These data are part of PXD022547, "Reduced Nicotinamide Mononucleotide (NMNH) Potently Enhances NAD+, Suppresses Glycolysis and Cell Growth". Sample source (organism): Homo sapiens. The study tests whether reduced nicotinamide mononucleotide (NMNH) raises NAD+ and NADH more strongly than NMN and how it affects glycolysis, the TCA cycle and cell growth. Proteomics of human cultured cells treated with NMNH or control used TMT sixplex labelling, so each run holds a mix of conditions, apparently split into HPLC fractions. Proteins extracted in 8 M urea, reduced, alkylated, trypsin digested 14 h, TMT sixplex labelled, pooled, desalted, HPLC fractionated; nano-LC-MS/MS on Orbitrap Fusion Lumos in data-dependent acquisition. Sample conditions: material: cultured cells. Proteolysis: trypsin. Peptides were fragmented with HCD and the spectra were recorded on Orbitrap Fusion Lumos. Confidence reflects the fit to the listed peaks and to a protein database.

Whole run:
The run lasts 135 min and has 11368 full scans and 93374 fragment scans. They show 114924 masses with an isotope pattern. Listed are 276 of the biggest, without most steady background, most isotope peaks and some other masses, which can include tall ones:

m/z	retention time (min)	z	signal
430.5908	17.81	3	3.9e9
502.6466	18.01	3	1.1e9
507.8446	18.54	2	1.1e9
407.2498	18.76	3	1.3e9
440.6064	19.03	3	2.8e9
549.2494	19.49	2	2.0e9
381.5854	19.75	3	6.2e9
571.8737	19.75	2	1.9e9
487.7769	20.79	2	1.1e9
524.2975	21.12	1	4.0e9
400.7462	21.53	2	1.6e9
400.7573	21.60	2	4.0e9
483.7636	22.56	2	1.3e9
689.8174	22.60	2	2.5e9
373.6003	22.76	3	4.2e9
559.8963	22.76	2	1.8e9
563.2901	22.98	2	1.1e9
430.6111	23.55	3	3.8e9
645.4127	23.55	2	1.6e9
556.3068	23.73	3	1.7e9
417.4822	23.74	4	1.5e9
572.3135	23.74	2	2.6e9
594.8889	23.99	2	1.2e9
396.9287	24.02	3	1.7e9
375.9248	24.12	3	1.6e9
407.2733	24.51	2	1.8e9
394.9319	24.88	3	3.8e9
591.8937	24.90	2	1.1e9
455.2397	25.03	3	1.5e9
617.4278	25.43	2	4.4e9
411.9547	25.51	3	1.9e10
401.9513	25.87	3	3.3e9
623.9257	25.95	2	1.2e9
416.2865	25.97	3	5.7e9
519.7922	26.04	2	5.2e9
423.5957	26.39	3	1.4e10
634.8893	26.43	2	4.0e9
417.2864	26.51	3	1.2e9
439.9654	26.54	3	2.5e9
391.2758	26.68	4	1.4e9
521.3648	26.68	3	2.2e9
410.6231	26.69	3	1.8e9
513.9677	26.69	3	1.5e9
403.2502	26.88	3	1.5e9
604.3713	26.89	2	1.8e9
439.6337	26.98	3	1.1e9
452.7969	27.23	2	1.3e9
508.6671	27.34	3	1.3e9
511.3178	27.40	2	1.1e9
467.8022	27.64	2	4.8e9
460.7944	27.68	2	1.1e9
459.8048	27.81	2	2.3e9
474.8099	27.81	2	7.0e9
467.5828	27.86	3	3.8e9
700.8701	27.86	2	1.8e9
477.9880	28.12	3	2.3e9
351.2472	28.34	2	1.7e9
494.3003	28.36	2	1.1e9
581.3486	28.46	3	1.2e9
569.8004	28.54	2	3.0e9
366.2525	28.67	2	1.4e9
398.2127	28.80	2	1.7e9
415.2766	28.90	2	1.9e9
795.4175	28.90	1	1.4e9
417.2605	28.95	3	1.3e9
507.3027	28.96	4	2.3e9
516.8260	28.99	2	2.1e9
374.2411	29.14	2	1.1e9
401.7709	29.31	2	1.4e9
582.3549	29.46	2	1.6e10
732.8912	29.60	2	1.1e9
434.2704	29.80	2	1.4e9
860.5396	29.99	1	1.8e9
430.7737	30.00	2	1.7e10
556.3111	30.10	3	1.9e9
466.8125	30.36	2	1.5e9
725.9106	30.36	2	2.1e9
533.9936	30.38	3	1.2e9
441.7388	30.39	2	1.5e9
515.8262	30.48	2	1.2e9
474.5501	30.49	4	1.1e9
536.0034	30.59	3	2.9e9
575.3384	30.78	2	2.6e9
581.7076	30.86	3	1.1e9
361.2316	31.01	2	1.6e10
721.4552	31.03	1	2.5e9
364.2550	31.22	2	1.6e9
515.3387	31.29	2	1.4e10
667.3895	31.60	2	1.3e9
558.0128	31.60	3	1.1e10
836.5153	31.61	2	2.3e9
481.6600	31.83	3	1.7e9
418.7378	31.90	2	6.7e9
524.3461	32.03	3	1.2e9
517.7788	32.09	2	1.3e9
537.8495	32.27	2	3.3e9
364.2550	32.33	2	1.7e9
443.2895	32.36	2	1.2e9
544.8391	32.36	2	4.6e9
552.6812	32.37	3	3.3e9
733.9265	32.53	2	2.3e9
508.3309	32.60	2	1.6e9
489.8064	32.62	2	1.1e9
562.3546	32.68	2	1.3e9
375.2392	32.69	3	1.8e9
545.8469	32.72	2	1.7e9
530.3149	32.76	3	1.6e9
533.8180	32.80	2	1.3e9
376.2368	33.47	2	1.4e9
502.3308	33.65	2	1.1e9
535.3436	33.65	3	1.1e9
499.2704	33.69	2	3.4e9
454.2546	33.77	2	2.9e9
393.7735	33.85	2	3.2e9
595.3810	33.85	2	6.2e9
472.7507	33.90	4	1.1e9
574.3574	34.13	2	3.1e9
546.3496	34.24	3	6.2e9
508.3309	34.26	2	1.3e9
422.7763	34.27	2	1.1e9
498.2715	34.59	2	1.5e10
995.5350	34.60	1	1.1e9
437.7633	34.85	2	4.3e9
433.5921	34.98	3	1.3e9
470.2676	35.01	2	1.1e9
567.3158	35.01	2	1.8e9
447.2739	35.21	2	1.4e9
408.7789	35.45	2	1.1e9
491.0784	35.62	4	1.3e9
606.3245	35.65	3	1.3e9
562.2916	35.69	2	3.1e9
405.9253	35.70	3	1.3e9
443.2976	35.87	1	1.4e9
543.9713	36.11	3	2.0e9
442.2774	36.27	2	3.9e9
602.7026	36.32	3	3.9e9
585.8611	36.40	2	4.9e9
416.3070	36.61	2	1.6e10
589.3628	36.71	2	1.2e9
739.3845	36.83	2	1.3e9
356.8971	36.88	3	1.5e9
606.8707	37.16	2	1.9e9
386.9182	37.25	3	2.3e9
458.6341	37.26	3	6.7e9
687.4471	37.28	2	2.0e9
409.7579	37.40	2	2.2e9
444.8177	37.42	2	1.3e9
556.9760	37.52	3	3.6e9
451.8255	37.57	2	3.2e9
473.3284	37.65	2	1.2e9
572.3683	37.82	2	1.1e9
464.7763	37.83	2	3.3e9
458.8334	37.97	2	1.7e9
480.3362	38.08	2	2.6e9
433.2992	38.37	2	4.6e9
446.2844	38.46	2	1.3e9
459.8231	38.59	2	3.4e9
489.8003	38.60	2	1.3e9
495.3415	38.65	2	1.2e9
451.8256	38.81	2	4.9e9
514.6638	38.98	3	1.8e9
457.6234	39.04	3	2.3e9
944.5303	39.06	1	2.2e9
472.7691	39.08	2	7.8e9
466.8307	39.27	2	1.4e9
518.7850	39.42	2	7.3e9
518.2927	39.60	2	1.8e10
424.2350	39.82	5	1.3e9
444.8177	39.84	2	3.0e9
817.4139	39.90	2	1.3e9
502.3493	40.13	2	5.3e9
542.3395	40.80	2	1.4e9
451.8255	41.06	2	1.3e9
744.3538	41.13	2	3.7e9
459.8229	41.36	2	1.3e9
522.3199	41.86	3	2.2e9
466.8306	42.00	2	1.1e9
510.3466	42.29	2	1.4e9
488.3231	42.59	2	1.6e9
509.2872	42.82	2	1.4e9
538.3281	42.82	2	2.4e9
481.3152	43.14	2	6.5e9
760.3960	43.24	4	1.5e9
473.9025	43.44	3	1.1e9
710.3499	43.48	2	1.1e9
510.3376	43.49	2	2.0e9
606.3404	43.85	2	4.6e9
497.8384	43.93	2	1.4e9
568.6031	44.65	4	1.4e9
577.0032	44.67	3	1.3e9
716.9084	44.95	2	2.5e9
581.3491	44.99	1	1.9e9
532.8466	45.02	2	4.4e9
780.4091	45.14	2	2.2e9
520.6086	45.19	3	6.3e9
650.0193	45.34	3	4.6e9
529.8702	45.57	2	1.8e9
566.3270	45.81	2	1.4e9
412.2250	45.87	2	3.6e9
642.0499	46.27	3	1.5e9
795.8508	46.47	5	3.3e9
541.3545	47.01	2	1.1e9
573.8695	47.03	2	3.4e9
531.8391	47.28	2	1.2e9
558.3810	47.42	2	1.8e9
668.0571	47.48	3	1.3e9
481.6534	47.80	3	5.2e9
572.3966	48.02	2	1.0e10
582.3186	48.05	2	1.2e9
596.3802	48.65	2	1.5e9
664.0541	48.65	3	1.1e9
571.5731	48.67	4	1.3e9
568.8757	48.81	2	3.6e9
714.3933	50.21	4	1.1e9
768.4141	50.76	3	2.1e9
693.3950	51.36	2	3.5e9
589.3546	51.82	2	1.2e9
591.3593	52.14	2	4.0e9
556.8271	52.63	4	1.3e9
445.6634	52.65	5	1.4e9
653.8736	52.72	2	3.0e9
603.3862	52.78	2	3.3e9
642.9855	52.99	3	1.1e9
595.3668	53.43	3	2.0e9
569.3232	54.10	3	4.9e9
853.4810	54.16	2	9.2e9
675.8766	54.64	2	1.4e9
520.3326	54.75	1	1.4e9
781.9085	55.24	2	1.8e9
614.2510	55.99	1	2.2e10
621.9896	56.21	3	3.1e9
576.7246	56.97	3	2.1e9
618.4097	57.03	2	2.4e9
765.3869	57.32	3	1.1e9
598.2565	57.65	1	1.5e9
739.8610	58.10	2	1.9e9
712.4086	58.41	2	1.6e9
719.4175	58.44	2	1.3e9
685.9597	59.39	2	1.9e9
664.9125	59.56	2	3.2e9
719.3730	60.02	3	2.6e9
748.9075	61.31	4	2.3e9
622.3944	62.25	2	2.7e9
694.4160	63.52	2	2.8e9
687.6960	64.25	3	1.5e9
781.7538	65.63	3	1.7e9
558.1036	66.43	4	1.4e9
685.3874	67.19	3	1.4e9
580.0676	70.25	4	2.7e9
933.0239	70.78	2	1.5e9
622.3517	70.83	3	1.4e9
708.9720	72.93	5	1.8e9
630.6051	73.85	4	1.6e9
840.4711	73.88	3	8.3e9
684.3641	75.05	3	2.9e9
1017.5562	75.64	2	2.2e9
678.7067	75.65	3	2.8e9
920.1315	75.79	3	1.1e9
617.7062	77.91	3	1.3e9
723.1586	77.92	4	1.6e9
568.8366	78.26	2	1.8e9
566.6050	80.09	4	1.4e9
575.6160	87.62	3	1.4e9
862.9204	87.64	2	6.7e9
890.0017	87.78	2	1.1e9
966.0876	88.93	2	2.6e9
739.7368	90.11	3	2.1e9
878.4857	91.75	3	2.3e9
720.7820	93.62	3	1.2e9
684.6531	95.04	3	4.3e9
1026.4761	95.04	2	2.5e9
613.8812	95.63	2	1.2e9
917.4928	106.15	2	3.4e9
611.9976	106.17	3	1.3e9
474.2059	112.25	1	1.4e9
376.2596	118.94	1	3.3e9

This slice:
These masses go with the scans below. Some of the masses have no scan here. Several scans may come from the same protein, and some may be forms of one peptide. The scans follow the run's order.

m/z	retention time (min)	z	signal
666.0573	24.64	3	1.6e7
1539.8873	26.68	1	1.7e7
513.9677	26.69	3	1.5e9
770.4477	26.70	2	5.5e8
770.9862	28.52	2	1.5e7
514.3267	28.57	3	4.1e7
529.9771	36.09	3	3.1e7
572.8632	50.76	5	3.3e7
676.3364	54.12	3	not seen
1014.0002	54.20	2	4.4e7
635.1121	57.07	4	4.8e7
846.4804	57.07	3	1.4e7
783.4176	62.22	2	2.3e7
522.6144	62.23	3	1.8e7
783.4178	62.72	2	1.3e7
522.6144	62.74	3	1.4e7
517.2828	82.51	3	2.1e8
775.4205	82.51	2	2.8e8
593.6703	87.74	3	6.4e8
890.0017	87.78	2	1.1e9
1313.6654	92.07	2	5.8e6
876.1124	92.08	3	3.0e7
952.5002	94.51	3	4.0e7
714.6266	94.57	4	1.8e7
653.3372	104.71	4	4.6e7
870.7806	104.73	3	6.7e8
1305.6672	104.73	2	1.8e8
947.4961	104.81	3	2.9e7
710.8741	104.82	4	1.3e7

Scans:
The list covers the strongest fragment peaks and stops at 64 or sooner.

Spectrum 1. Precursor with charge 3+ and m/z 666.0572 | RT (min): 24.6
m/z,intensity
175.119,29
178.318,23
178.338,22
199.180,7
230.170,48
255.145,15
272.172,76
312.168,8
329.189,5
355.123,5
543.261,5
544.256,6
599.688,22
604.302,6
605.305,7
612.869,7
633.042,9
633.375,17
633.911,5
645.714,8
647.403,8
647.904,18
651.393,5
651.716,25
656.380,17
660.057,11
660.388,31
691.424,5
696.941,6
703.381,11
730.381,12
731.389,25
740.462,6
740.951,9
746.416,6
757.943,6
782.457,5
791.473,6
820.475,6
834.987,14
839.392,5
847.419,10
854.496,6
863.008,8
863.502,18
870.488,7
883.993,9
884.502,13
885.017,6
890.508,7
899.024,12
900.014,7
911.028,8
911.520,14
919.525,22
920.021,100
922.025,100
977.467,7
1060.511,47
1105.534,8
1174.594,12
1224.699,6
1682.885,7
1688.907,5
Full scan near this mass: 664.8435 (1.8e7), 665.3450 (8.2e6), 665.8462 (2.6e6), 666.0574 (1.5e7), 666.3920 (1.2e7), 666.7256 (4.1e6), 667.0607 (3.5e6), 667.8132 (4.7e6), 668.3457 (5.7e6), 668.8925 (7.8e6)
Assignments: 175.119 y1, 230.170 cleaved tag, 255.145 y2-NH3, 272.172 y2, 312.168 y3-NH3, 329.189 y3, 604.302 y6, 647.403 b7 2+, 660.057 p-H2O 3+, 660.388 p-NH3 3+, 696.941 b8 2+, 703.381 y7, 740.462 b9 2+, 782.457 b10-NH3 2+, 854.496 b12-NH3 2+, 863.008 b12 2+, 911.520 b13 2+, 919.525 b6-NH3
First choice: VTQK(tmt)SYK(tmt)VSTSGPR
Probability correct: 55%

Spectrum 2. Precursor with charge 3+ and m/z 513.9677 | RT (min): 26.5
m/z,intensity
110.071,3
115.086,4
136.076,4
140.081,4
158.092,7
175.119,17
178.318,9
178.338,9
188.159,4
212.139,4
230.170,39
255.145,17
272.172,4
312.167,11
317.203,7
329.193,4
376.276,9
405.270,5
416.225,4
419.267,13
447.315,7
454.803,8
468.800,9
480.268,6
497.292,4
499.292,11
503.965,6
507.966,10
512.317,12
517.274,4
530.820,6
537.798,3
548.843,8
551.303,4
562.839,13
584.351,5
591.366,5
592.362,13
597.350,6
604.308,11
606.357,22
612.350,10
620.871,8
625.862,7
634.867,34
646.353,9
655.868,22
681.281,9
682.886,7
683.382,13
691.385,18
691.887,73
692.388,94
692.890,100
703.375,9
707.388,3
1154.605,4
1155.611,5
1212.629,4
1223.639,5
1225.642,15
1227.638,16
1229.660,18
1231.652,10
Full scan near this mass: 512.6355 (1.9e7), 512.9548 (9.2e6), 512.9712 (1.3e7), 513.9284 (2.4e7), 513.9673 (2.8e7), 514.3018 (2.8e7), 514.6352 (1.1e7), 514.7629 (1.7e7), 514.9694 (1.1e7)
Assignments: 136.076 imm Y, 158.092 y1-NH3, 175.119 y1, 230.170 cleaved tag, 255.145 y2-NH3, 272.172 y2, 312.167 y3-NH3, 317.203 b1, 329.193 y3, 416.225 y4, 419.267 b3 2+, 468.800 b4 2+, 480.268 b2, 507.966 p-H2O 3+, 512.317 b5 2+, 517.274 y5, 530.820 y8 2+, 562.839 b6 2+, 597.350 b7-H2O 2+, 604.308 y6, 606.357 b7 2+, 612.350 y9 2+, 625.862 b8-H2O 2+, 634.867 b8 2+, 703.375 y7
First choice: (tmt)-SYK(tmt)VSTSGPR
Probability correct: 99%

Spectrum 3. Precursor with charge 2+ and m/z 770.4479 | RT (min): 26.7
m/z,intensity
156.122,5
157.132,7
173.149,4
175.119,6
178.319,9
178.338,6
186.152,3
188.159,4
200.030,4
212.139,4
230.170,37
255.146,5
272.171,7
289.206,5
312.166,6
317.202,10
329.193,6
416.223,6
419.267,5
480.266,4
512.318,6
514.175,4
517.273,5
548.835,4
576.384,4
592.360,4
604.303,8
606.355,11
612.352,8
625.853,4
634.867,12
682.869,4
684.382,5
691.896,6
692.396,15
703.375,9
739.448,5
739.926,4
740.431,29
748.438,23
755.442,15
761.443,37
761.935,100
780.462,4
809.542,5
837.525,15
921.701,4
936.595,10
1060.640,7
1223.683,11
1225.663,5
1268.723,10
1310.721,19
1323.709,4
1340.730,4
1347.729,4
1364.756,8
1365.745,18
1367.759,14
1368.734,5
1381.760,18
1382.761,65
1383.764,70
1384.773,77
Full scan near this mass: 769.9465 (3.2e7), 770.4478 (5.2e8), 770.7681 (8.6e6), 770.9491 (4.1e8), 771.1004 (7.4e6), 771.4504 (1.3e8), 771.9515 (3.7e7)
The same neutral mass as scan 2, in a different charge state and at about the same time. Shared peaks include that scan's y1, y2, y3, y4, y5, y6, y7 and y9 2+.
Assignments: 175.119 y1, 230.170 cleaved tag, 255.146 y2-NH3, 272.171 y2, 289.206 a1, 312.166 y3-NH3, 317.202 b1, 329.193 y3, 416.223 y4, 480.266 b2, 512.318 b5 2+, 517.273 y5, 604.303 y6, 606.355 b7 2+, 612.352 y9 2+, 625.853 b8-H2O 2+, 634.867 b8 2+, 703.375 y7, 761.443 p-H2O 2+, 761.935 p-NH3 2+, 837.525 b3, 936.595 b4, 1060.640 y8, 1223.683 y9, 1268.723 b8
First choice: (tmt)-SYK(tmt)VSTSGPR
Probability correct: 99%

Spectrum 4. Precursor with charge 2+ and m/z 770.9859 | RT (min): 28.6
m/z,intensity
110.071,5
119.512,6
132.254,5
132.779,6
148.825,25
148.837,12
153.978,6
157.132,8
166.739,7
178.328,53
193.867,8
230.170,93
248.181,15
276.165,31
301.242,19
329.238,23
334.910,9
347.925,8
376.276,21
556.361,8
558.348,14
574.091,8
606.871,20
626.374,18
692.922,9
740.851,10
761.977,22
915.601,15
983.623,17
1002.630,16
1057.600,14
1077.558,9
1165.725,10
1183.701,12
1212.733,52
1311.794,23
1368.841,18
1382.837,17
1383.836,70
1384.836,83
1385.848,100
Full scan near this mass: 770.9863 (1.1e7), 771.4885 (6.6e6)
Assignments: 230.170 cleaved tag, 301.242 a1, 329.238 b1, 376.276 y1, 558.348 b3, 606.871 y6 2+, 626.374 y3, 761.977 p-H2O 2+, 915.601 b4, 983.623 y4, 1002.630 b5, 1212.733 y6
First choice: (tmt)-VTQK(tmt)SYK(tmt)
Probability correct: 95%

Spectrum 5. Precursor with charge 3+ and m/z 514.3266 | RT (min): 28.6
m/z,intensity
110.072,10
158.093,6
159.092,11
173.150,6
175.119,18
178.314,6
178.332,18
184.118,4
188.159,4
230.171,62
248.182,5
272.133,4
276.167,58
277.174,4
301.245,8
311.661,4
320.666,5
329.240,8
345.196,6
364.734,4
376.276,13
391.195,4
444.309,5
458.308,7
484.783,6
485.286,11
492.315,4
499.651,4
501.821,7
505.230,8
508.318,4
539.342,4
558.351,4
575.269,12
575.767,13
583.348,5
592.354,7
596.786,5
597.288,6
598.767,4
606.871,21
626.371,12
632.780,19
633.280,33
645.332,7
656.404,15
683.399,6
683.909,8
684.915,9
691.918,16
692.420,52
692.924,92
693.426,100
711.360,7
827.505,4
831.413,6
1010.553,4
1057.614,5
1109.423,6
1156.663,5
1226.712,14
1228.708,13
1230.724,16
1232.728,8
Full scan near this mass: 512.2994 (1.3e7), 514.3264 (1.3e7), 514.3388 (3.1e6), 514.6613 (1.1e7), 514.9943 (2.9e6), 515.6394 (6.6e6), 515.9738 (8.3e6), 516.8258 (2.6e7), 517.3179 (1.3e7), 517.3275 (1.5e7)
The same neutral mass as scan 4, at another charge and at about the same time. The peaks in common include that scan's b1, b3, y1, y3 and y6 2+.
Assignments: 230.171 cleaved tag, 301.245 a1, 329.240 b1, 376.276 y1, 458.308 b4 2+, 492.315 y4 2+, 501.821 b5 2+, 508.318 p-H2O 3+, 539.342 y2, 558.351 b3, 583.348 b6 2+, 606.871 y6 2+, 626.371 y3
First choice: (tmt)-VTQK(tmt)SYK(tmt)
Probability correct: 90%

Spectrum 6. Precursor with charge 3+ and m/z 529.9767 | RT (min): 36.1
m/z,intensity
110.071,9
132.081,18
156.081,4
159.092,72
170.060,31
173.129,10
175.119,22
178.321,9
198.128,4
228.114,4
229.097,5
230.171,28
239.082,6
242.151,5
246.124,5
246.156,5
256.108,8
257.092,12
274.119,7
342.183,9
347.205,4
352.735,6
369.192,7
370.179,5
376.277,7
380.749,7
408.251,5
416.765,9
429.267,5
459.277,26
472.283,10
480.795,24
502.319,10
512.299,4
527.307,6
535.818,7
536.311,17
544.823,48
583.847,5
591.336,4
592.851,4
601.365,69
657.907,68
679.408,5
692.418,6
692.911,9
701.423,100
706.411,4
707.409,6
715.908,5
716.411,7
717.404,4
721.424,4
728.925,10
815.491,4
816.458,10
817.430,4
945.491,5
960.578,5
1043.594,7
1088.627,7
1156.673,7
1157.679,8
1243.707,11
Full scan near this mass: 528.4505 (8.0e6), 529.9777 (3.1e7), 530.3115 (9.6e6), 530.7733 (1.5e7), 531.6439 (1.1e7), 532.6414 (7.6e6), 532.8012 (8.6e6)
Assignments: 159.092 imm W, 175.119 y1, 230.171 cleaved tag, 242.151 internal LQ, 246.124 a2, 246.156 y2, 256.108 b2-H2O, 274.119 b2, 347.205 y3, 352.735 y4 2+, 369.192 b3-H2O, 408.251 y5-NH3 2+, 416.765 y5 2+, 472.283 y6-NH3 2+, 480.795 y6 2+, 535.818 y7-H2O 2+, 536.311 y7-NH3 2+, 544.823 y7 2+, 592.851 y8-NH3 2+, 601.365 y8 2+, 657.907 y9 2+, 692.418 y10-H2O 2+, 692.911 y10-NH3 2+, 701.423 y10 2+, 707.409 b10 2+, 815.491 y5-NH3, 960.578 y6
First choice: WSLLQQQK(tmt)TAR
Probability correct: 99%

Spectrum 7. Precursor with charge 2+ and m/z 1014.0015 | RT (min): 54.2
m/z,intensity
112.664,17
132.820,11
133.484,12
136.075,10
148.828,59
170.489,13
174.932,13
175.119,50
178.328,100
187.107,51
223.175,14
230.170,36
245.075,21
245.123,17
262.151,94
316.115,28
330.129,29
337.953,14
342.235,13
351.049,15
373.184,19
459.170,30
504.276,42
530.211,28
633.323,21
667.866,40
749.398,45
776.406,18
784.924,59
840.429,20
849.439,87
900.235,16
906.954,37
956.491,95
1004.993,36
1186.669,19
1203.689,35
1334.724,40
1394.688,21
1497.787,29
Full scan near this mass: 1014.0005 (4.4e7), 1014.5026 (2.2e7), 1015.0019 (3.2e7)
Assignments: 136.075 imm Y, 175.119 y1, 187.107 a2, 230.170 cleaved tag, 245.075 internal DE, 245.123 y2-NH3, 262.151 y2, 316.115 internal DEA, 330.129 b3, 373.184 y3-H2O, 459.170 b4, 504.276 y4, 530.211 b5, 633.323 y5, 667.866 y9 2+, 749.398 y10 2+, 776.406 y11-NH3 2+, 784.924 y11 2+, 840.429 y12-H2O 2+, 849.439 y12 2+, 906.954 y13 2+, 956.491 y14 2+, 1004.993 p-H2O 2+, 1186.669 y8-NH3, 1203.689 y8, 1334.724 y9, 1394.688 b10, 1497.787 y10
First choice: DVDEAYMNK(tmt)VELESR
Probability correct: 99%

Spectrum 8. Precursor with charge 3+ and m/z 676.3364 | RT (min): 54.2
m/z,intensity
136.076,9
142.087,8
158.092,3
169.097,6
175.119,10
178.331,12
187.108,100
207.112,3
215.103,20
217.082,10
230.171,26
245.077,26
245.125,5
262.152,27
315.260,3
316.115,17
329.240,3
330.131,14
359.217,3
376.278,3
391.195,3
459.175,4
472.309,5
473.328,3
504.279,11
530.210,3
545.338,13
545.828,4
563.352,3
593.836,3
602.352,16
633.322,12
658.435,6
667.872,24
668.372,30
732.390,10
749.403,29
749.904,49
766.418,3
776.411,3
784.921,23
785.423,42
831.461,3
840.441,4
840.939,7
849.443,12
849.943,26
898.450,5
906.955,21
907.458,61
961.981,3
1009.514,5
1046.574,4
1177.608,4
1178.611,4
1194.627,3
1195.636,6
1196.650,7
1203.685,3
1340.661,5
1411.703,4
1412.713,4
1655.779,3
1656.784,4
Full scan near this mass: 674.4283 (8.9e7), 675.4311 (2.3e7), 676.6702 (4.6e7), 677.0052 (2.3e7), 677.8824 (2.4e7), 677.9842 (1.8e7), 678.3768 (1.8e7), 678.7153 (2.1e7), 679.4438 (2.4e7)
Same neutral mass as scan 7, in a different charge state and at about the same time. Shared peaks include scan 7's y4, y5, y8, y9 2+, y10 2+, y11 2+, y12 2+ and y13 2+.
Assignments: 136.076 imm Y, 158.092 y1-NH3, 175.119 y1, 187.108 a2, 215.103 b2, 217.082 internal ES, 230.171 cleaved tag, 245.077 internal DE, 245.125 y2-NH3, 262.152 y2, 316.115 internal DEA, 330.131 b3, 391.195 y3, 459.175 b4, 472.309 internal NK(tmt), 504.279 y4, 530.210 b5, 593.836 y8-NH3 2+, 602.352 y8 2+, 633.322 y5, 667.872 y9 2+, 668.372 y9 2+ isotope, 732.390 y6, 749.403 y10 2+, 749.904 y10 2+ isotope, 766.418 internal YMNK(tmt), 776.411 y11-NH3 2+, 784.921 y11 2+, 785.423 y11 2+ isotope, 840.441 y12-H2O 2+, 840.939 y12-H2O 2+ isotope, 849.443 y12 2+, 898.450 y13-NH3 2+, 906.955 y13 2+, 1203.685 y8
First choice: DVDEAYMNK(tmt)VELESR
Probability correct: 99%

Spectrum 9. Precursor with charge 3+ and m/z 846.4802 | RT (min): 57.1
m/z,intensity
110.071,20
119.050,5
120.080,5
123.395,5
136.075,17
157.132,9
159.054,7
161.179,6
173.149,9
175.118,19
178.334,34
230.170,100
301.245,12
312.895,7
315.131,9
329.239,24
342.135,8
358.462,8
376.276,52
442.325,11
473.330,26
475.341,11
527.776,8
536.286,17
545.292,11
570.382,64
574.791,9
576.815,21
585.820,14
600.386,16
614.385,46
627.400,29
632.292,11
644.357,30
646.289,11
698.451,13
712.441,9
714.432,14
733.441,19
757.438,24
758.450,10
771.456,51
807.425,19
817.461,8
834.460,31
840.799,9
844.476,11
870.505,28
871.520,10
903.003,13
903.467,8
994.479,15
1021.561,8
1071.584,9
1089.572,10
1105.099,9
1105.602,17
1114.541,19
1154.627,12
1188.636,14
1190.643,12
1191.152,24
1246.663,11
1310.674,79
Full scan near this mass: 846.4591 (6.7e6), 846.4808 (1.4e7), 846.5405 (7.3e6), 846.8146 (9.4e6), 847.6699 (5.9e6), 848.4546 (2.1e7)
Assignments: 110.071 imm H, 120.080 imm F, 136.075 imm Y, 175.118 y1, 230.170 cleaved tag, 301.245 a1, 329.239 b1, 442.325 b2, 570.382 b3, 614.385 b6 2+, 712.441 b8 2+, 733.441 b4, 834.460 y12 2+, 840.799 p-NH3 3+, 870.505 b5, 903.003 y13 2+, 1105.099 y16 2+, 1105.602 y16 2+ isotope, 1114.541 y9, 1310.674 y11
First choice: (tmt)-VLQYHK(tmt)PVQASYFETLR
Probability correct: 99%

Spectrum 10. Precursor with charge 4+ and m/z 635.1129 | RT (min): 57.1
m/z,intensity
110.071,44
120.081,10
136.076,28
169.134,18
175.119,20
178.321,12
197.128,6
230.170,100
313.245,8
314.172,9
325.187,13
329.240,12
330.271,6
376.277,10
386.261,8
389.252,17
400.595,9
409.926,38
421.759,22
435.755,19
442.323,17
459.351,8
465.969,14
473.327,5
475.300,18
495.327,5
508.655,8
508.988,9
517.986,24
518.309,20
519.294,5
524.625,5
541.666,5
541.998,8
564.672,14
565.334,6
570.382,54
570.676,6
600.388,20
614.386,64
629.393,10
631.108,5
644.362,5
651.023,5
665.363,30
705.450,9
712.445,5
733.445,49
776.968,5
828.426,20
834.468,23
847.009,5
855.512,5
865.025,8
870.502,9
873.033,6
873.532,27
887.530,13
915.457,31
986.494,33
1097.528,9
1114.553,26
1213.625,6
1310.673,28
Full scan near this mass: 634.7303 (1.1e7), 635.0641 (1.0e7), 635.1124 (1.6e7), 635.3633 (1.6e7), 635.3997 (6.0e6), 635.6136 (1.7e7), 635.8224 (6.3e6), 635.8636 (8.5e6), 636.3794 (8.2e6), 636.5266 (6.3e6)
The same neutral mass as scan 9, at another charge and at about the same time. Shared peaks include scan 9's b4, b5, b6 2+, b8 2+, y1, y9, y11 and y12 2+.
Assignments: 110.071 imm H, 120.081 imm F, 136.076 imm Y, 169.134 internal PV-CO, 175.119 y1, 197.128 internal PV, 230.170 cleaved tag, 325.187 internal PVQ, 329.240 b1, 389.252 y3, 409.926 b6 3+, 435.755 b5 2+, 442.323 b2, 475.300 b8 3+, 495.327 internal HK(tmt), 517.986 b9 3+, 541.666 b10 3+, 541.998 b10 3+ isotope, 570.382 b3, 570.676 b11 3+, 614.386 b6 2+, 665.363 y5, 705.450 a4, 712.445 b8 2+, 733.445 b4, 828.426 y6, 834.468 y12 2+, 855.512 b11 2+, 870.502 b5, 915.457 y7, 986.494 y8, 1097.528 y9-NH3, 1114.553 y9, 1213.625 y10, 1310.673 y11
First choice: (tmt)-VLQYHK(tmt)PVQASYFETLR
Probability correct: 99%

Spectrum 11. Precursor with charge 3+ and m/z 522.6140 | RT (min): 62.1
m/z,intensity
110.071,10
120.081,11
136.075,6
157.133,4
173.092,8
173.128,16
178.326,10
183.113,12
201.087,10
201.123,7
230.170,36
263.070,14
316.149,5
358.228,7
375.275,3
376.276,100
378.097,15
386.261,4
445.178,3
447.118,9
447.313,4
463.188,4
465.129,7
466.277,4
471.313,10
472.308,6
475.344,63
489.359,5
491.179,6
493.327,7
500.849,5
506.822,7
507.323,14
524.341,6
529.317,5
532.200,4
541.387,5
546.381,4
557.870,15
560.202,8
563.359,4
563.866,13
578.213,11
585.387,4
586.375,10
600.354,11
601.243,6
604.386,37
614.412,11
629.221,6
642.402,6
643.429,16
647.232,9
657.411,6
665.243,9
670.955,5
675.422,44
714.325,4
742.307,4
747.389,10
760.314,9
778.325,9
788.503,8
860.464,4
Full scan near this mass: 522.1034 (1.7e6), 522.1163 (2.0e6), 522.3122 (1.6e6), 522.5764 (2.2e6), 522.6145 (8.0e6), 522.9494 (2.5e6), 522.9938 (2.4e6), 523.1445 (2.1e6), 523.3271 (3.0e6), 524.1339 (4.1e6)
Assignments: 173.092 internal AE-CO, 173.128 a2, 183.113 b2-H2O, 201.087 internal AE, 201.123 b2, 230.170 cleaved tag, 263.070 internal DM(ox), 316.149 b3, 376.276 y1, 378.097 internal DM(ox)D, 445.178 b4-H2O, 463.188 b4, 465.129 internal DM(ox)DS, 475.344 y2, 491.179 internal LDM(ox)D, 560.202 b5-H2O, 578.213 b5, 586.375 y3-H2O, 601.243 b6-CH4SO, 604.386 y3, 647.232 b6-H2O, 657.411 y4-H2O, 665.243 b6, 675.422 y4, 714.325 b7-CH4SO, 760.314 b7-H2O, 778.325 b7, 788.503 y5
First choice: SLDM(ox)DSIIAEVK(tmt)
Probability correct: 99%

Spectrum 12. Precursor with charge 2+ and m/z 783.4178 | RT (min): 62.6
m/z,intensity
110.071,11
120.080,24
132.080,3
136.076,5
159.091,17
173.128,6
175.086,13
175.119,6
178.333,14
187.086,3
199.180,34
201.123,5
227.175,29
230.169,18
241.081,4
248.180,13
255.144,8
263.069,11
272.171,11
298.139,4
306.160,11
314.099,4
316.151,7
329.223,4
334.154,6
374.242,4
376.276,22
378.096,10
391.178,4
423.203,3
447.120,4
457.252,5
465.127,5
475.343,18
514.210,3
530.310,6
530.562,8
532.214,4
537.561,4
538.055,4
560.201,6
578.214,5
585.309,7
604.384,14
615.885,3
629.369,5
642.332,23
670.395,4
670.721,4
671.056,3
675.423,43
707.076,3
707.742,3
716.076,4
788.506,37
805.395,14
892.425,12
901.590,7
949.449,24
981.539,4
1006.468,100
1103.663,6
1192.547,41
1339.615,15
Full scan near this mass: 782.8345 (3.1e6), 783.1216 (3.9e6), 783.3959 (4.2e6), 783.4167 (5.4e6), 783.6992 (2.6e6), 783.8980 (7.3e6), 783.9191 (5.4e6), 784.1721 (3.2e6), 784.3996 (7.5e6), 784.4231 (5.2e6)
The same neutral mass as scan 11, at another charge and at about the same time. The peaks in common include that scan's b2, b3, b5, y1, y2, y3, y4 and y5.
Assignments: 173.128 a2, 201.123 b2, 230.169 cleaved tag, 298.139 b3-H2O, 316.151 b3, 376.276 y1, 378.096 internal DM(ox)D, 465.127 internal DM(ox)DS, 475.343 y2, 560.201 b5-H2O, 578.214 b5, 604.384 y3, 675.423 y4, 788.506 y5, 901.590 y6
First choice: SLDM(ox)DSIIAEVK(tmt)
Probability correct: 99%

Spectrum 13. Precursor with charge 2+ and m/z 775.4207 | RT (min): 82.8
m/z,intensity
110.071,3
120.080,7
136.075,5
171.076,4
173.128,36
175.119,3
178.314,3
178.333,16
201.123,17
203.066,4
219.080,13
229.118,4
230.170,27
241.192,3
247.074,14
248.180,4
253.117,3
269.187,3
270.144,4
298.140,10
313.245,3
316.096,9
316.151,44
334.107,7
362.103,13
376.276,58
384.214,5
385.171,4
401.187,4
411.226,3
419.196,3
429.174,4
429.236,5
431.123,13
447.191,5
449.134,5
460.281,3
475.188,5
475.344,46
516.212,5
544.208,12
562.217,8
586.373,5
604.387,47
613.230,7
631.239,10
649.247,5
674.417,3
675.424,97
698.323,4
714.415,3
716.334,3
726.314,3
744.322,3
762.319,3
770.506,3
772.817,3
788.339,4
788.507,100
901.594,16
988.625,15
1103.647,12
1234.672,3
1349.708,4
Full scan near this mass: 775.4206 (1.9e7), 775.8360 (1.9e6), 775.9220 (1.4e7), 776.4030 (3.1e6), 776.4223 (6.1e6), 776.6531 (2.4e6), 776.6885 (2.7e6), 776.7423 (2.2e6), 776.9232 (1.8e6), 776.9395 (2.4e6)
Against scan 11, this peptide measures about 15.99 Da lighter. Shared peaks include that scan's b2, b3, y1, y2, y3, y4 and y5. Shifted by that mass: scan 11's b4 to 447.191, b5 to 562.217, b6 to 649.247.
Assignments: 173.128 a2, 201.123 b2, 203.066 internal DS, 219.080 internal DM-CO, 229.118 internal LD, 230.170 cleaved tag, 247.074 internal DM, 298.140 b3-H2O, 316.096 internal MDS-H2O, 316.151 b3, 334.107 internal MDS, 362.103 internal DMD, 376.276 y1, 419.196 a4, 429.236 internal DSII, 447.191 b4, 449.134 internal DMDS, 475.188 internal LDMD, 475.344 y2, 544.208 b5-H2O, 562.217 b5, 586.373 y3-H2O, 604.387 y3, 631.239 b6-H2O, 649.247 b6, 675.424 y4, 744.322 b7-H2O, 770.506 y5-H2O, 788.507 y5, 901.594 y6, 988.625 y7, 1103.647 y8, 1349.708 y10
First choice: SLDMDSIIAEVK(tmt)
Probability correct: 99%

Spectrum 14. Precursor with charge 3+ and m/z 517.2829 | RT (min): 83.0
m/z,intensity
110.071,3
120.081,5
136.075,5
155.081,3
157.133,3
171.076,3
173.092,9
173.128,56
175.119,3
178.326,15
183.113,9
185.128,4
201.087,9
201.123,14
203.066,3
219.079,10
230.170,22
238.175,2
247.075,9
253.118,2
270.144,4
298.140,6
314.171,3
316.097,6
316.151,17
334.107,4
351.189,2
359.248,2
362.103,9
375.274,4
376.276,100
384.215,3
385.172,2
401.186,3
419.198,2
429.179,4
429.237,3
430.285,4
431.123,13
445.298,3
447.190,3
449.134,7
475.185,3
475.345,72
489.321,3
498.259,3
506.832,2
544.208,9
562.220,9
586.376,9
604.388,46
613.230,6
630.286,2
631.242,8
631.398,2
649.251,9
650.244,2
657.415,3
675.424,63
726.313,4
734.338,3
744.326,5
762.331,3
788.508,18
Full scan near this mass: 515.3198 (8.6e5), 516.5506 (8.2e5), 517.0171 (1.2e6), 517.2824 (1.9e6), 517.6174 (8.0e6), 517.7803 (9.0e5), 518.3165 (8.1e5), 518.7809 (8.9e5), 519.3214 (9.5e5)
The same neutral mass as scan 13, in a different charge state and at about the same time. Recurring here: scan 13's b4, b5, b6, y1, y2, y3, y4 and y5.
Assignments: 157.133 internal IA-CO, 173.092 internal AE-CO, 173.128 a2, 183.113 b2-H2O, 185.128 internal IA, 201.087 internal AE, 201.123 b2, 203.066 internal DS, 219.079 internal DM-CO, 230.170 cleaved tag, 238.175 y2 2+, 247.075 internal DM, 298.140 b3-H2O, 314.171 internal IAE, 316.097 internal MDS-H2O, 316.151 b3, 334.107 internal MDS, 359.248 y1-NH3, 362.103 internal DMD, 376.276 y1, 419.198 a4, 429.179 b4-H2O, 429.237 internal DSII, 447.190 b4, 449.134 internal DMDS, 475.185 internal LDMD, 475.345 y2, 544.208 b5-H2O, 562.220 b5, 586.376 y3-H2O, 604.388 y3, 631.242 b6-H2O, 649.251 b6, 657.415 y4-H2O, 675.424 y4, 734.338 a7, 744.326 b7-H2O, 762.331 b7, 788.508 y5
First choice: SLDMDSIIAEVK(tmt)
Probability correct: 99%

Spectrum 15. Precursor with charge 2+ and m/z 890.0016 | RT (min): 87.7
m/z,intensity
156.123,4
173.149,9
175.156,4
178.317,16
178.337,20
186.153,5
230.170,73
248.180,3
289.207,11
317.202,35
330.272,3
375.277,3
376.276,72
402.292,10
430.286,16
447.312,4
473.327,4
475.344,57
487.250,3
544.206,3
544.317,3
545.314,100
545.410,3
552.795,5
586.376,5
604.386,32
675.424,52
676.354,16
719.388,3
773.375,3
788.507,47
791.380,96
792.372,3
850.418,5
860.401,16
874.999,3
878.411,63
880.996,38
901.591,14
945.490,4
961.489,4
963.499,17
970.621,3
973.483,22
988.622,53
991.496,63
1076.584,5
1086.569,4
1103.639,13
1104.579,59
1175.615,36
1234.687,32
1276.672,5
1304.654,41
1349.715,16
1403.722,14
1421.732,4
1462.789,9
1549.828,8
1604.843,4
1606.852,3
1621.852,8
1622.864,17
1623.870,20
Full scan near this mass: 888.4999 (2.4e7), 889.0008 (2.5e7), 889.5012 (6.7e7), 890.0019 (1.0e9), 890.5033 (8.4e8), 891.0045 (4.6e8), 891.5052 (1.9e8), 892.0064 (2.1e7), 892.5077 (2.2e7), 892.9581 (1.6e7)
Relative to scan 14, this peptide measures about 229.16 Da heavier. The peaks in common include scan 14's y1, y2, y3, y4 and y5. Shifted by that mass: scan 14's b2 to 430.286, b3 to 545.314, b4 to 676.354, b5 to 791.380, b6 to 878.411.
Assignments: 230.170 cleaved tag, 289.207 a1, 317.202 b1, 376.276 y1, 402.292 a2, 430.286 b2, 475.344 y2, 545.314 b3, 586.376 y3-H2O, 604.386 y3, 675.424 y4, 676.354 b4, 773.375 b5-H2O, 788.507 y5, 791.380 b5, 850.418 a6, 860.401 b6-H2O, 878.411 b6, 880.996 p-H2O 2+, 901.591 y6, 963.499 a7, 970.621 y7-H2O, 973.483 b7-H2O, 988.622 y7, 991.496 b7, 1076.584 a8, 1086.569 b8-H2O, 1104.579 b8, 1175.615 b9, 1234.687 y9, 1276.672 a10, 1304.654 b10, 1349.715 y10, 1403.722 b11, 1462.789 y11
First choice: (tmt)-SLDMDSIIAEVK(tmt)
Probability correct: 99%

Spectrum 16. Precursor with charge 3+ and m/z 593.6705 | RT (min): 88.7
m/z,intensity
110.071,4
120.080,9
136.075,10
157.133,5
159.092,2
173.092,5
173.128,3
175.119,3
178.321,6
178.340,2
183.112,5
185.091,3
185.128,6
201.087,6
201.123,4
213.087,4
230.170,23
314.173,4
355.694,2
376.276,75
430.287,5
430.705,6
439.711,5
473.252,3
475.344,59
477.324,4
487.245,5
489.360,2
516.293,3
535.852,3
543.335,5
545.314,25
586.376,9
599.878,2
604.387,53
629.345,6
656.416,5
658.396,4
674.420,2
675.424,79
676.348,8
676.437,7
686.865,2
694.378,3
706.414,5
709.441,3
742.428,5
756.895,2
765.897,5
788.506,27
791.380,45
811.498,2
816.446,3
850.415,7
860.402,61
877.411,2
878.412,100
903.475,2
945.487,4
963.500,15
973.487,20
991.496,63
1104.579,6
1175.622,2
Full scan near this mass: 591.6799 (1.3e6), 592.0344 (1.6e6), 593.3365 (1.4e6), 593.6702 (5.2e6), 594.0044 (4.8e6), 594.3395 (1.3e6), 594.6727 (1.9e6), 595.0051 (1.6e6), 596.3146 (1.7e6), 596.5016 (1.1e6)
Same neutral mass as scan 15, in a different charge state. Recurring here: that scan's b7, b8, b9, y1, y2, y3, y4 and y5.
Assignments: 157.133 internal IA-CO, 173.092 internal AE-CO, 173.128 internal SI-CO, 183.112 internal SI-H2O, 185.128 internal IA, 201.087 internal AE, 201.123 internal SI, 230.170 cleaved tag, 314.173 internal IAE, 376.276 y1, 430.287 b2, 475.344 y2, 545.314 b3, 586.376 y3-H2O, 604.387 y3, 658.396 y4-NH3, 675.424 y4, 676.348 b4, 788.506 y5, 791.380 b5, 850.415 a6, 860.402 b6-H2O, 878.412 b6, 963.500 a7, 973.487 b7-H2O, 991.496 b7, 1104.579 b8, 1175.622 b9
First choice: (tmt)-SLDMDSIIAEVK(tmt)
Probability correct: 99%

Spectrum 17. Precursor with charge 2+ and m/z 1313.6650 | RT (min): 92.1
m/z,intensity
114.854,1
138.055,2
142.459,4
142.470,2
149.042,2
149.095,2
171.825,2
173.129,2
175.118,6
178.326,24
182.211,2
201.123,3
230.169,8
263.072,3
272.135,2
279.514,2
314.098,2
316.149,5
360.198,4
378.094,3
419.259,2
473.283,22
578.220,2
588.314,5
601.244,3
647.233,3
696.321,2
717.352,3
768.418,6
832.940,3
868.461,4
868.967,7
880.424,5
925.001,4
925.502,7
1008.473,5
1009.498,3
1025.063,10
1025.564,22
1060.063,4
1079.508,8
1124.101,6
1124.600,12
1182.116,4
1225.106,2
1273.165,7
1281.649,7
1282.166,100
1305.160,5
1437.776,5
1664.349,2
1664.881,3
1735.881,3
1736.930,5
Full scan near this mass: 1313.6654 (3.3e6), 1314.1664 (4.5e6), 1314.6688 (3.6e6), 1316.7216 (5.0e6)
Against scan 12, the neutral mass is about 1060.49 Da heavier. Recurring here: scan 12's b2, b3 and b5. Moved by the same mass: scan 12's y3 to 1664.881 (y12 here).
Assignments: 173.129 a2, 175.118 y1, 201.123 b2, 230.169 cleaved tag, 272.135 y2-NH3, 316.149 b3, 360.198 y3, 378.094 internal DM(ox)D, 473.283 y4, 578.220 b5, 588.314 y5, 601.244 b6-CH4SO, 647.233 b6-H2O, 717.352 y6, 768.418 y11 2+, 832.940 y12 2+, 868.461 y13 2+, 868.967 y13 2+ isotope, 880.424 y7, 925.001 y14 2+, 925.502 y14 2+ isotope, 1008.473 y8, 1025.063 y16 2+, 1025.564 y16 2+ isotope, 1079.508 y9, 1305.160 p-NH3 2+, 1664.881 y12
First choice: SLDM(ox)DSIIAEVK(tmt)AQYEDIANR
Probability correct: 99%

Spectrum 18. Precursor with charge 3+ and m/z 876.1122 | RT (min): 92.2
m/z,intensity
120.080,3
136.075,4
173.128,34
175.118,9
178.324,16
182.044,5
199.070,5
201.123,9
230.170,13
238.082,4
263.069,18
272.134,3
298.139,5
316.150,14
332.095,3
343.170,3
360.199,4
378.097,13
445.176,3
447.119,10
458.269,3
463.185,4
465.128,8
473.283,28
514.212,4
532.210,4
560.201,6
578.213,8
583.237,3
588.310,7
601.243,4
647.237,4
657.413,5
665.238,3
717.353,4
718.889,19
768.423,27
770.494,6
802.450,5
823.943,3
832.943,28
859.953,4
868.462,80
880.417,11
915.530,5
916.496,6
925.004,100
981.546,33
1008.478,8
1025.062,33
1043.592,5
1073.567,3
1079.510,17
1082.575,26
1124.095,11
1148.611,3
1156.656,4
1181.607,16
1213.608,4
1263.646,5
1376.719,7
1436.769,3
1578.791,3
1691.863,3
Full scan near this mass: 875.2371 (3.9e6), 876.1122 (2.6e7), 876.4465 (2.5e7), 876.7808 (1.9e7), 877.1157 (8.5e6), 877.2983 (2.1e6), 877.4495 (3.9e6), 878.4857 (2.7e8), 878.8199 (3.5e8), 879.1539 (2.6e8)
The same neutral mass as scan 17, in a different charge state and at about the same time. Recurring here: that scan's y7, y8, y9, y11 2+, y12 2+, y13 2+, y14 2+ and y16 2+.
Assignments: 136.075 imm Y, 173.128 a2, 175.118 y1, 201.123 b2, 230.170 cleaved tag, 263.069 internal DM(ox), 272.134 y2-NH3, 298.139 b3-H2O, 316.150 b3, 343.170 y3-NH3, 360.199 y3, 378.097 internal DM(ox)D, 445.176 b4-H2O, 463.185 b4, 465.128 internal DM(ox)DS, 473.283 y4, 514.212 b5-CH4SO, 560.201 b5-H2O, 578.213 b5, 588.310 y5, 601.243 b6-CH4SO, 647.237 b6-H2O, 657.413 internal AEVK(tmt), 665.238 b6, 717.353 y6, 718.889 y10 2+, 768.423 y11 2+, 823.943 y12-H2O 2+, 832.943 y12 2+, 859.953 y13-NH3 2+, 868.462 y13 2+, 880.417 y7, 916.496 y14-NH3 2+, 925.004 y14 2+, 981.546 y15 2+, 1008.478 y8, 1025.062 y16 2+, 1073.567 y17-H2O 2+, 1079.510 y9, 1082.575 y17 2+, 1181.607 y19-CH4SO 2+, 1213.608 y19 2+, 1436.769 y10
First choice: SLDM(ox)DSIIAEVK(tmt)AQYEDIANR
Probability correct: 99%

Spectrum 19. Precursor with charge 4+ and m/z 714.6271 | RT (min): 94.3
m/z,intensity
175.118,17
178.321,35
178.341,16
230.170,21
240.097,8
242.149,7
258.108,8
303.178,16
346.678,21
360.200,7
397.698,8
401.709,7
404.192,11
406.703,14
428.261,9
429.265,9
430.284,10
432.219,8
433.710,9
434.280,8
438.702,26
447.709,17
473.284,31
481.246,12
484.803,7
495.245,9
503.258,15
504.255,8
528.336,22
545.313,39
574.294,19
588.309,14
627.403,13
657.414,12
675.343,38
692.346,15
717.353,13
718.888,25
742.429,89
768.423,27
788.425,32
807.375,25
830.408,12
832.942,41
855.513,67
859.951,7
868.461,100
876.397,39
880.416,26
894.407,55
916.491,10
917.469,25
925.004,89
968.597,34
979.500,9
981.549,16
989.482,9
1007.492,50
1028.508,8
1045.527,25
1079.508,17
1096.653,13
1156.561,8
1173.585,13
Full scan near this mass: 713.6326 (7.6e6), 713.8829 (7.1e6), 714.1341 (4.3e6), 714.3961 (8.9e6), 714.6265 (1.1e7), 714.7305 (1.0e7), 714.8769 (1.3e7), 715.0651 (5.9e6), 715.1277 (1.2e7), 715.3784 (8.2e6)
Against scan 17, the neutral mass is about 229.16 Da heavier. The peaks in common include that scan's y5, y6, y7, y9, y11 2+, y12 2+, y13 2+ and y14 2+. Moved by the same mass: scan 17's b2 to 430.284, b3 to 545.313, b5 to 807.375.
Assignments: 175.118 y1, 230.170 cleaved tag, 360.200 y3, 430.284 b2, 473.284 y4, 545.313 b3, 588.309 y5, 657.414 internal AEVK(tmt), 692.346 b4, 717.353 y6, 718.888 y10 2+, 768.423 y11 2+, 807.375 b5, 830.408 b6-CH4SO, 832.942 y12 2+, 859.951 y13-NH3 2+, 868.461 y13 2+, 876.397 b6-H2O, 880.416 y7, 894.407 b6, 916.491 y14-NH3 2+, 925.004 y14 2+, 979.500 a7, 981.549 y15 2+, 989.482 b7-H2O, 1007.492 b7, 1079.508 y9
First choice: (tmt)-SLDM(ox)DSIIAEVK(tmt)AQYEDIANR
Probability correct: 99%
Apparently also in the isolation window: (tmt)-AQVVDLLQQELTAAEQR (3+, m/z 714.40): 303.178 y2, 429.265 b2, 432.219 y3, 503.258 y4, 528.336 b3, 574.294 y5, 627.403 b4, 675.343 y6, 742.429 b5, 788.425 y7, 855.513 b6, 917.469 y8, 968.597 b7, 1045.527 y9, 1096.653 b8, 1173.585 y10

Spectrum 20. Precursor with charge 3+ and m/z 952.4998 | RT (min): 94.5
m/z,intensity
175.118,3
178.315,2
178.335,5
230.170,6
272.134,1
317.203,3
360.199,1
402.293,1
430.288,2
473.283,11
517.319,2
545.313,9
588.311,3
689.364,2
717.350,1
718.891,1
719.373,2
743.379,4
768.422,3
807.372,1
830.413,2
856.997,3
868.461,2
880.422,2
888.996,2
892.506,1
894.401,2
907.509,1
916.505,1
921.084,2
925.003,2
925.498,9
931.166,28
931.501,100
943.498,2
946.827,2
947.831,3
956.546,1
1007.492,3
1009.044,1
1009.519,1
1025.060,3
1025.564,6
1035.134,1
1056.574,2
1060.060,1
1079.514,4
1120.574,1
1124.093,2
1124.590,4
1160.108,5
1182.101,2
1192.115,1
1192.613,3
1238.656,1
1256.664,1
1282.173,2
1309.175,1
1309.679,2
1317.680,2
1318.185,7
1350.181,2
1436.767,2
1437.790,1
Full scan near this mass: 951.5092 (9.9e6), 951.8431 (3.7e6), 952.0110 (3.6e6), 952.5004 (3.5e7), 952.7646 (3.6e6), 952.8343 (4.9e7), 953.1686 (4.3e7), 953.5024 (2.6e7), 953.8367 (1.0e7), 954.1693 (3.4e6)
Same neutral mass as scan 19, in a different charge state and at about the same time. The peaks in common include that scan's y5, y6, y7, y9, y10 2+, y11 2+, y13 2+ and y14 2+.
Assignments: 175.118 y1, 230.170 cleaved tag, 272.134 y2-NH3, 317.203 b1, 360.199 y3, 402.293 a2, 430.288 b2, 473.283 y4, 517.319 a3, 545.313 b3, 588.311 y5, 717.350 y6, 718.891 y10 2+, 743.379 b5-CH4SO, 768.422 y11 2+, 807.372 b5, 830.413 b6-CH4SO, 868.461 y13 2+, 880.422 y7, 888.996 b12 2+, 894.401 b6, 925.003 y14 2+, 931.166 p-CH4SO 3+, 943.498 b7-CH4SO, 946.827 p-NH3 3+, 1007.492 b7, 1025.060 y16 2+, 1025.564 y16 2+ isotope, 1056.574 b8-CH4SO, 1079.514 y9, 1120.574 b8, 1192.115 b17 2+, 1192.613 b17 2+ isotope, 1256.664 b10-CH4SO, 1436.767 y10
First choice: (tmt)-SLDM(ox)DSIIAEVK(tmt)AQYEDIANR
Probability correct: 99%

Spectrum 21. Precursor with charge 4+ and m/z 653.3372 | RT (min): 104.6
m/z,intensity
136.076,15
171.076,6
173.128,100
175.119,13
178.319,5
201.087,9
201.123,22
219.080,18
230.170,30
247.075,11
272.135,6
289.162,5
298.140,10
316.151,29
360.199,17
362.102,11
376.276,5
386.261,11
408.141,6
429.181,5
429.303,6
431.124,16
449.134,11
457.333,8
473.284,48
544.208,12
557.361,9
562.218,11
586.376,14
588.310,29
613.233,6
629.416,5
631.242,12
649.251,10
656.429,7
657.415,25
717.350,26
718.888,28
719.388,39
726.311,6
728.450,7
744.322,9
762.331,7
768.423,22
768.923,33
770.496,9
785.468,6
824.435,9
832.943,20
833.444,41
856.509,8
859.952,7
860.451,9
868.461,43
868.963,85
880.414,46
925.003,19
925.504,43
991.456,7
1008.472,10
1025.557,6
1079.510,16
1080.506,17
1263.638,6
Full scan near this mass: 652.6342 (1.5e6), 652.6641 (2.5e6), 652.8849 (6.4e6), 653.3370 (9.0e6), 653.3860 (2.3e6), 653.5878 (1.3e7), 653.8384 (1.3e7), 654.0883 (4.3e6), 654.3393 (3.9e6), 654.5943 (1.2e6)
Relative to scan 18, this peptide measures about 16.00 Da lighter. The peaks in common include that scan's y7, y8, y9, y10 2+, y11 2+, y12 2+, y13 2+ and y14 2+. Shifted by that mass: scan 18's b5 to 562.218, b6 to 649.251.
Assignments: 136.076 imm Y, 173.128 a2, 175.119 y1, 201.087 internal AE, 201.123 b2, 219.080 internal DM-CO, 230.170 cleaved tag, 247.075 internal DM, 272.135 y2-NH3, 289.162 y2, 298.140 b3-H2O, 316.151 b3, 360.199 y3, 362.102 internal DMD, 408.141 internal YED, 429.181 b4-H2O, 429.303 internal K(tmt)A, 449.134 internal DMDS, 457.333 internal VK(tmt), 473.284 y4, 544.208 b5-H2O, 557.361 internal K(tmt)AQ, 562.218 b5, 586.376 internal EVK(tmt), 588.310 y5, 631.242 b6-H2O, 649.251 b6, 656.429 internal VK(tmt)AQ, 657.415 internal AEVK(tmt), 717.350 y6, 718.888 y10 2+, 719.388 y10 2+ isotope, 744.322 b7-H2O, 762.331 b7, 768.423 y11 2+, 768.923 y11 2+ isotope, 824.435 y12-NH3 2+, 832.943 y12 2+, 859.952 y13-NH3 2+, 860.451 y13-NH3 2+ isotope, 868.461 y13 2+, 868.963 y13 2+ isotope, 880.414 y7, 925.003 y14 2+, 991.456 y8-NH3, 1008.472 y8, 1079.510 y9, 1080.506 y9 isotope
First choice: SLDMDSIIAEVK(tmt)AQYEDIANR
Probability correct: 99%

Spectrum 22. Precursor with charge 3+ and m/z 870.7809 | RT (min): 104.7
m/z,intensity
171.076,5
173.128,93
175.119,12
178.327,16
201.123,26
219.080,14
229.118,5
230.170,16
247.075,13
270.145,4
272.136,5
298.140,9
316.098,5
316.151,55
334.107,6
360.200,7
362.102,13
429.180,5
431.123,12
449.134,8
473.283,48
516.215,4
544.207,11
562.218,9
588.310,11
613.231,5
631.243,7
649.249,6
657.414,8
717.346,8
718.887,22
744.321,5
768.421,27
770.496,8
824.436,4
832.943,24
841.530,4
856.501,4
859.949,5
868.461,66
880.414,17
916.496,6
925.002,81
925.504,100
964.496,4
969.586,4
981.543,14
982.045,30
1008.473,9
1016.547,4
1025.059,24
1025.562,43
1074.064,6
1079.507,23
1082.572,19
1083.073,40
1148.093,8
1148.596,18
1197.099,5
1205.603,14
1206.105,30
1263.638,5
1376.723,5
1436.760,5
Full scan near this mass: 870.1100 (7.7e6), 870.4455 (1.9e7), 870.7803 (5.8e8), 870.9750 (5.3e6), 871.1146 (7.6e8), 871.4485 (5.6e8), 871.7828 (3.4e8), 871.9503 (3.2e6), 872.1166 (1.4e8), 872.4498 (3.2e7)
Same neutral mass as scan 21, at another charge and at about the same time. Shared peaks include scan 21's y7, y8, y9, y10 2+, y11 2+, y12 2+, y13 2+ and y14 2+.
Assignments: 173.128 a2, 175.119 y1, 201.123 b2, 219.080 internal DM-CO, 229.118 internal LD, 230.170 cleaved tag, 247.075 internal DM, 272.136 y2-NH3, 298.140 b3-H2O, 316.098 internal MDS-H2O, 316.151 b3, 334.107 internal MDS, 360.200 y3, 362.102 internal DMD, 429.180 b4-H2O, 449.134 internal DMDS, 473.283 y4, 544.207 b5-H2O, 562.218 b5, 588.310 y5, 631.243 b6-H2O, 649.249 b6, 657.414 internal AEVK(tmt), 717.346 y6, 718.887 y10 2+, 744.321 b7-H2O, 768.421 y11 2+, 824.436 y12-NH3 2+, 832.943 y12 2+, 859.949 y13-NH3 2+, 868.461 y13 2+, 880.414 y7, 916.496 y14-NH3 2+, 925.002 y14 2+, 925.504 y14 2+ isotope, 981.543 y15 2+, 982.045 y15 2+ isotope, 1008.473 y8, 1016.547 y16-NH3 2+, 1025.059 y16 2+, 1025.562 y16 2+ isotope, 1074.064 y17-NH3 2+, 1079.507 y9, 1082.572 y17 2+, 1083.073 y17 2+ isotope, 1148.093 y18 2+, 1148.596 y18 2+ isotope, 1197.099 y19-NH3 2+, 1205.603 y19 2+, 1206.105 y19 2+ isotope, 1436.760 y10
First choice: SLDMDSIIAEVK(tmt)AQYEDIANR
Probability correct: 99%

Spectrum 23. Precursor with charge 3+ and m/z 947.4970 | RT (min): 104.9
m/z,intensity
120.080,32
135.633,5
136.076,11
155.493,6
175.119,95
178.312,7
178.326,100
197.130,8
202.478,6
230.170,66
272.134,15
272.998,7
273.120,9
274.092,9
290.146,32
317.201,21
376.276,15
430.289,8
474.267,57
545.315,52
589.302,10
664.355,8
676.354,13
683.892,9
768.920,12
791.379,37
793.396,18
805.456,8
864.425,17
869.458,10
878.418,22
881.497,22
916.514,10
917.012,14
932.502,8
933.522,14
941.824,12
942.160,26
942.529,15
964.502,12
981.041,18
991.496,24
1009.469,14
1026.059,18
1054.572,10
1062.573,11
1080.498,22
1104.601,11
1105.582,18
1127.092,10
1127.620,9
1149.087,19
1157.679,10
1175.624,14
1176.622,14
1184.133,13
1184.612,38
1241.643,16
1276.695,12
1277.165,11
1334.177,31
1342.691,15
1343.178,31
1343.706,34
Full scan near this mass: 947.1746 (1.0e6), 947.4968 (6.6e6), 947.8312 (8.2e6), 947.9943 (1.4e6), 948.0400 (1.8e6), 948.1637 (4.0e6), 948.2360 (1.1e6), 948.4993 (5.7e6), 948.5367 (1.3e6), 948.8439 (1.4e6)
Against scan 20, this peptide measures about 15.01 Da lighter. The peaks in common include that scan's b1, b2, b3 and y1.
Assignments: 136.076 imm Y, 175.119 y1, 230.170 cleaved tag, 272.134 y2-H2O, 273.120 y2-NH3, 290.146 y2, 317.201 b1, 430.289 b2, 474.267 y4, 545.315 b3, 589.302 y5, 676.354 b4, 768.920 y11 2+, 791.379 b5, 878.418 b6, 916.514 b13 2+, 917.012 b13 2+ isotope, 941.824 p-NH3 3+, 942.160 p-NH3 3+ isotope, 991.496 b7, 1009.469 y8, 1080.498 y9, 1104.601 b8, 1175.624 b9, 1176.622 b9 isotope, 1184.133 b17 2+
First choice: (tmt)-SLDMDSIIAEVK(tmt)AQYEDIAN(deam)R
Probability correct: 99%

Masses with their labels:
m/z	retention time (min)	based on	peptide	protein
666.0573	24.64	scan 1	VTQK(tmt)SYK(tmt)VSTSGPR (uncertain)	KRT8 (or a close relative), if the peptide is right
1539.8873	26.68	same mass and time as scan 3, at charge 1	(tmt)-SYK(tmt)VSTSGPR	KRT8 (or a close relative)
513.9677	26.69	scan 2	(tmt)-SYK(tmt)VSTSGPR	KRT8 (or a close relative)
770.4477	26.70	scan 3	(tmt)-SYK(tmt)VSTSGPR	KRT8 (or a close relative)
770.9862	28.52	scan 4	(tmt)-VTQK(tmt)SYK(tmt)	KRT8 (or a close relative)
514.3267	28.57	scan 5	(tmt)-VTQK(tmt)SYK(tmt)	KRT8 (or a close relative)
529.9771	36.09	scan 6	WSLLQQQK(tmt)TAR	KRT8 (or a close relative)
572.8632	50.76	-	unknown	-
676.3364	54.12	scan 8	DVDEAYMNK(tmt)VELESR	KRT8 (or a close relative)
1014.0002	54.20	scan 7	DVDEAYMNK(tmt)VELESR	KRT8 (or a close relative)
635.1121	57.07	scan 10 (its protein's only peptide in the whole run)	(tmt)-VLQYHK(tmt)PVQASYFETLR	NUDT3 (rests on one peptide)
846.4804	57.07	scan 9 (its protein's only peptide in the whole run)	(tmt)-VLQYHK(tmt)PVQASYFETLR	NUDT3 (rests on one peptide)
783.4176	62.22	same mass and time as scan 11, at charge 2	SLDM(ox)DSIIAEVK(tmt)	KRT8 (or a close relative)
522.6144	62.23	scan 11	SLDM(ox)DSIIAEVK(tmt)	KRT8 (or a close relative)
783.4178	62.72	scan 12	SLDM(ox)DSIIAEVK(tmt)	KRT8 (or a close relative)
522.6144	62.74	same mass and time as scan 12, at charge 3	SLDM(ox)DSIIAEVK(tmt)	KRT8 (or a close relative)
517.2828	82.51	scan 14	SLDMDSIIAEVK(tmt)	KRT8 (or a close relative)
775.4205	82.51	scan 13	SLDMDSIIAEVK(tmt)	KRT8 (or a close relative)
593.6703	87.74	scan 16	(tmt)-SLDMDSIIAEVK(tmt)	KRT8 (or a close relative)
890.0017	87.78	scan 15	(tmt)-SLDMDSIIAEVK(tmt)	KRT8 (or a close relative)
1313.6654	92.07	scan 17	SLDM(ox)DSIIAEVK(tmt)AQYEDIANR	KRT8 (or a close relative)
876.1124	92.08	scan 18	SLDM(ox)DSIIAEVK(tmt)AQYEDIANR	KRT8 (or a close relative)
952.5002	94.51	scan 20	(tmt)-SLDM(ox)DSIIAEVK(tmt)AQYEDIANR	KRT8 (or a close relative)
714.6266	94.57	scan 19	(tmt)-SLDM(ox)DSIIAEVK(tmt)AQYEDIANR	KRT8 (or a close relative)
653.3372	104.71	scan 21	SLDMDSIIAEVK(tmt)AQYEDIANR	KRT8 (or a close relative)
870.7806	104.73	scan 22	SLDMDSIIAEVK(tmt)AQYEDIANR	KRT8 (or a close relative)
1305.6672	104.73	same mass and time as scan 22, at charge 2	SLDMDSIIAEVK(tmt)AQYEDIANR	KRT8 (or a close relative)
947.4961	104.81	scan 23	(tmt)-SLDMDSIIAEVK(tmt)AQYEDIAN(deam)R	KRT8 (or a close relative)
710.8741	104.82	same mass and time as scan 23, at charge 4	(tmt)-SLDMDSIIAEVK(tmt)AQYEDIAN(deam)R	KRT8 (or a close relative)

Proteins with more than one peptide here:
- Scans 2, 3, 4, 5, 6, 7, 8, 11, 12, 13, 14, 15, 16, 17, 18, 19, 20, 21, 22 and 23: 6 peptides of Keratin, type II cytoskeletal 8 (KRT8, P05787). These scans cover residues 5-18, 123-133, 199-213 and 253-273 of its 483 residues. Scan 1 may belong here too.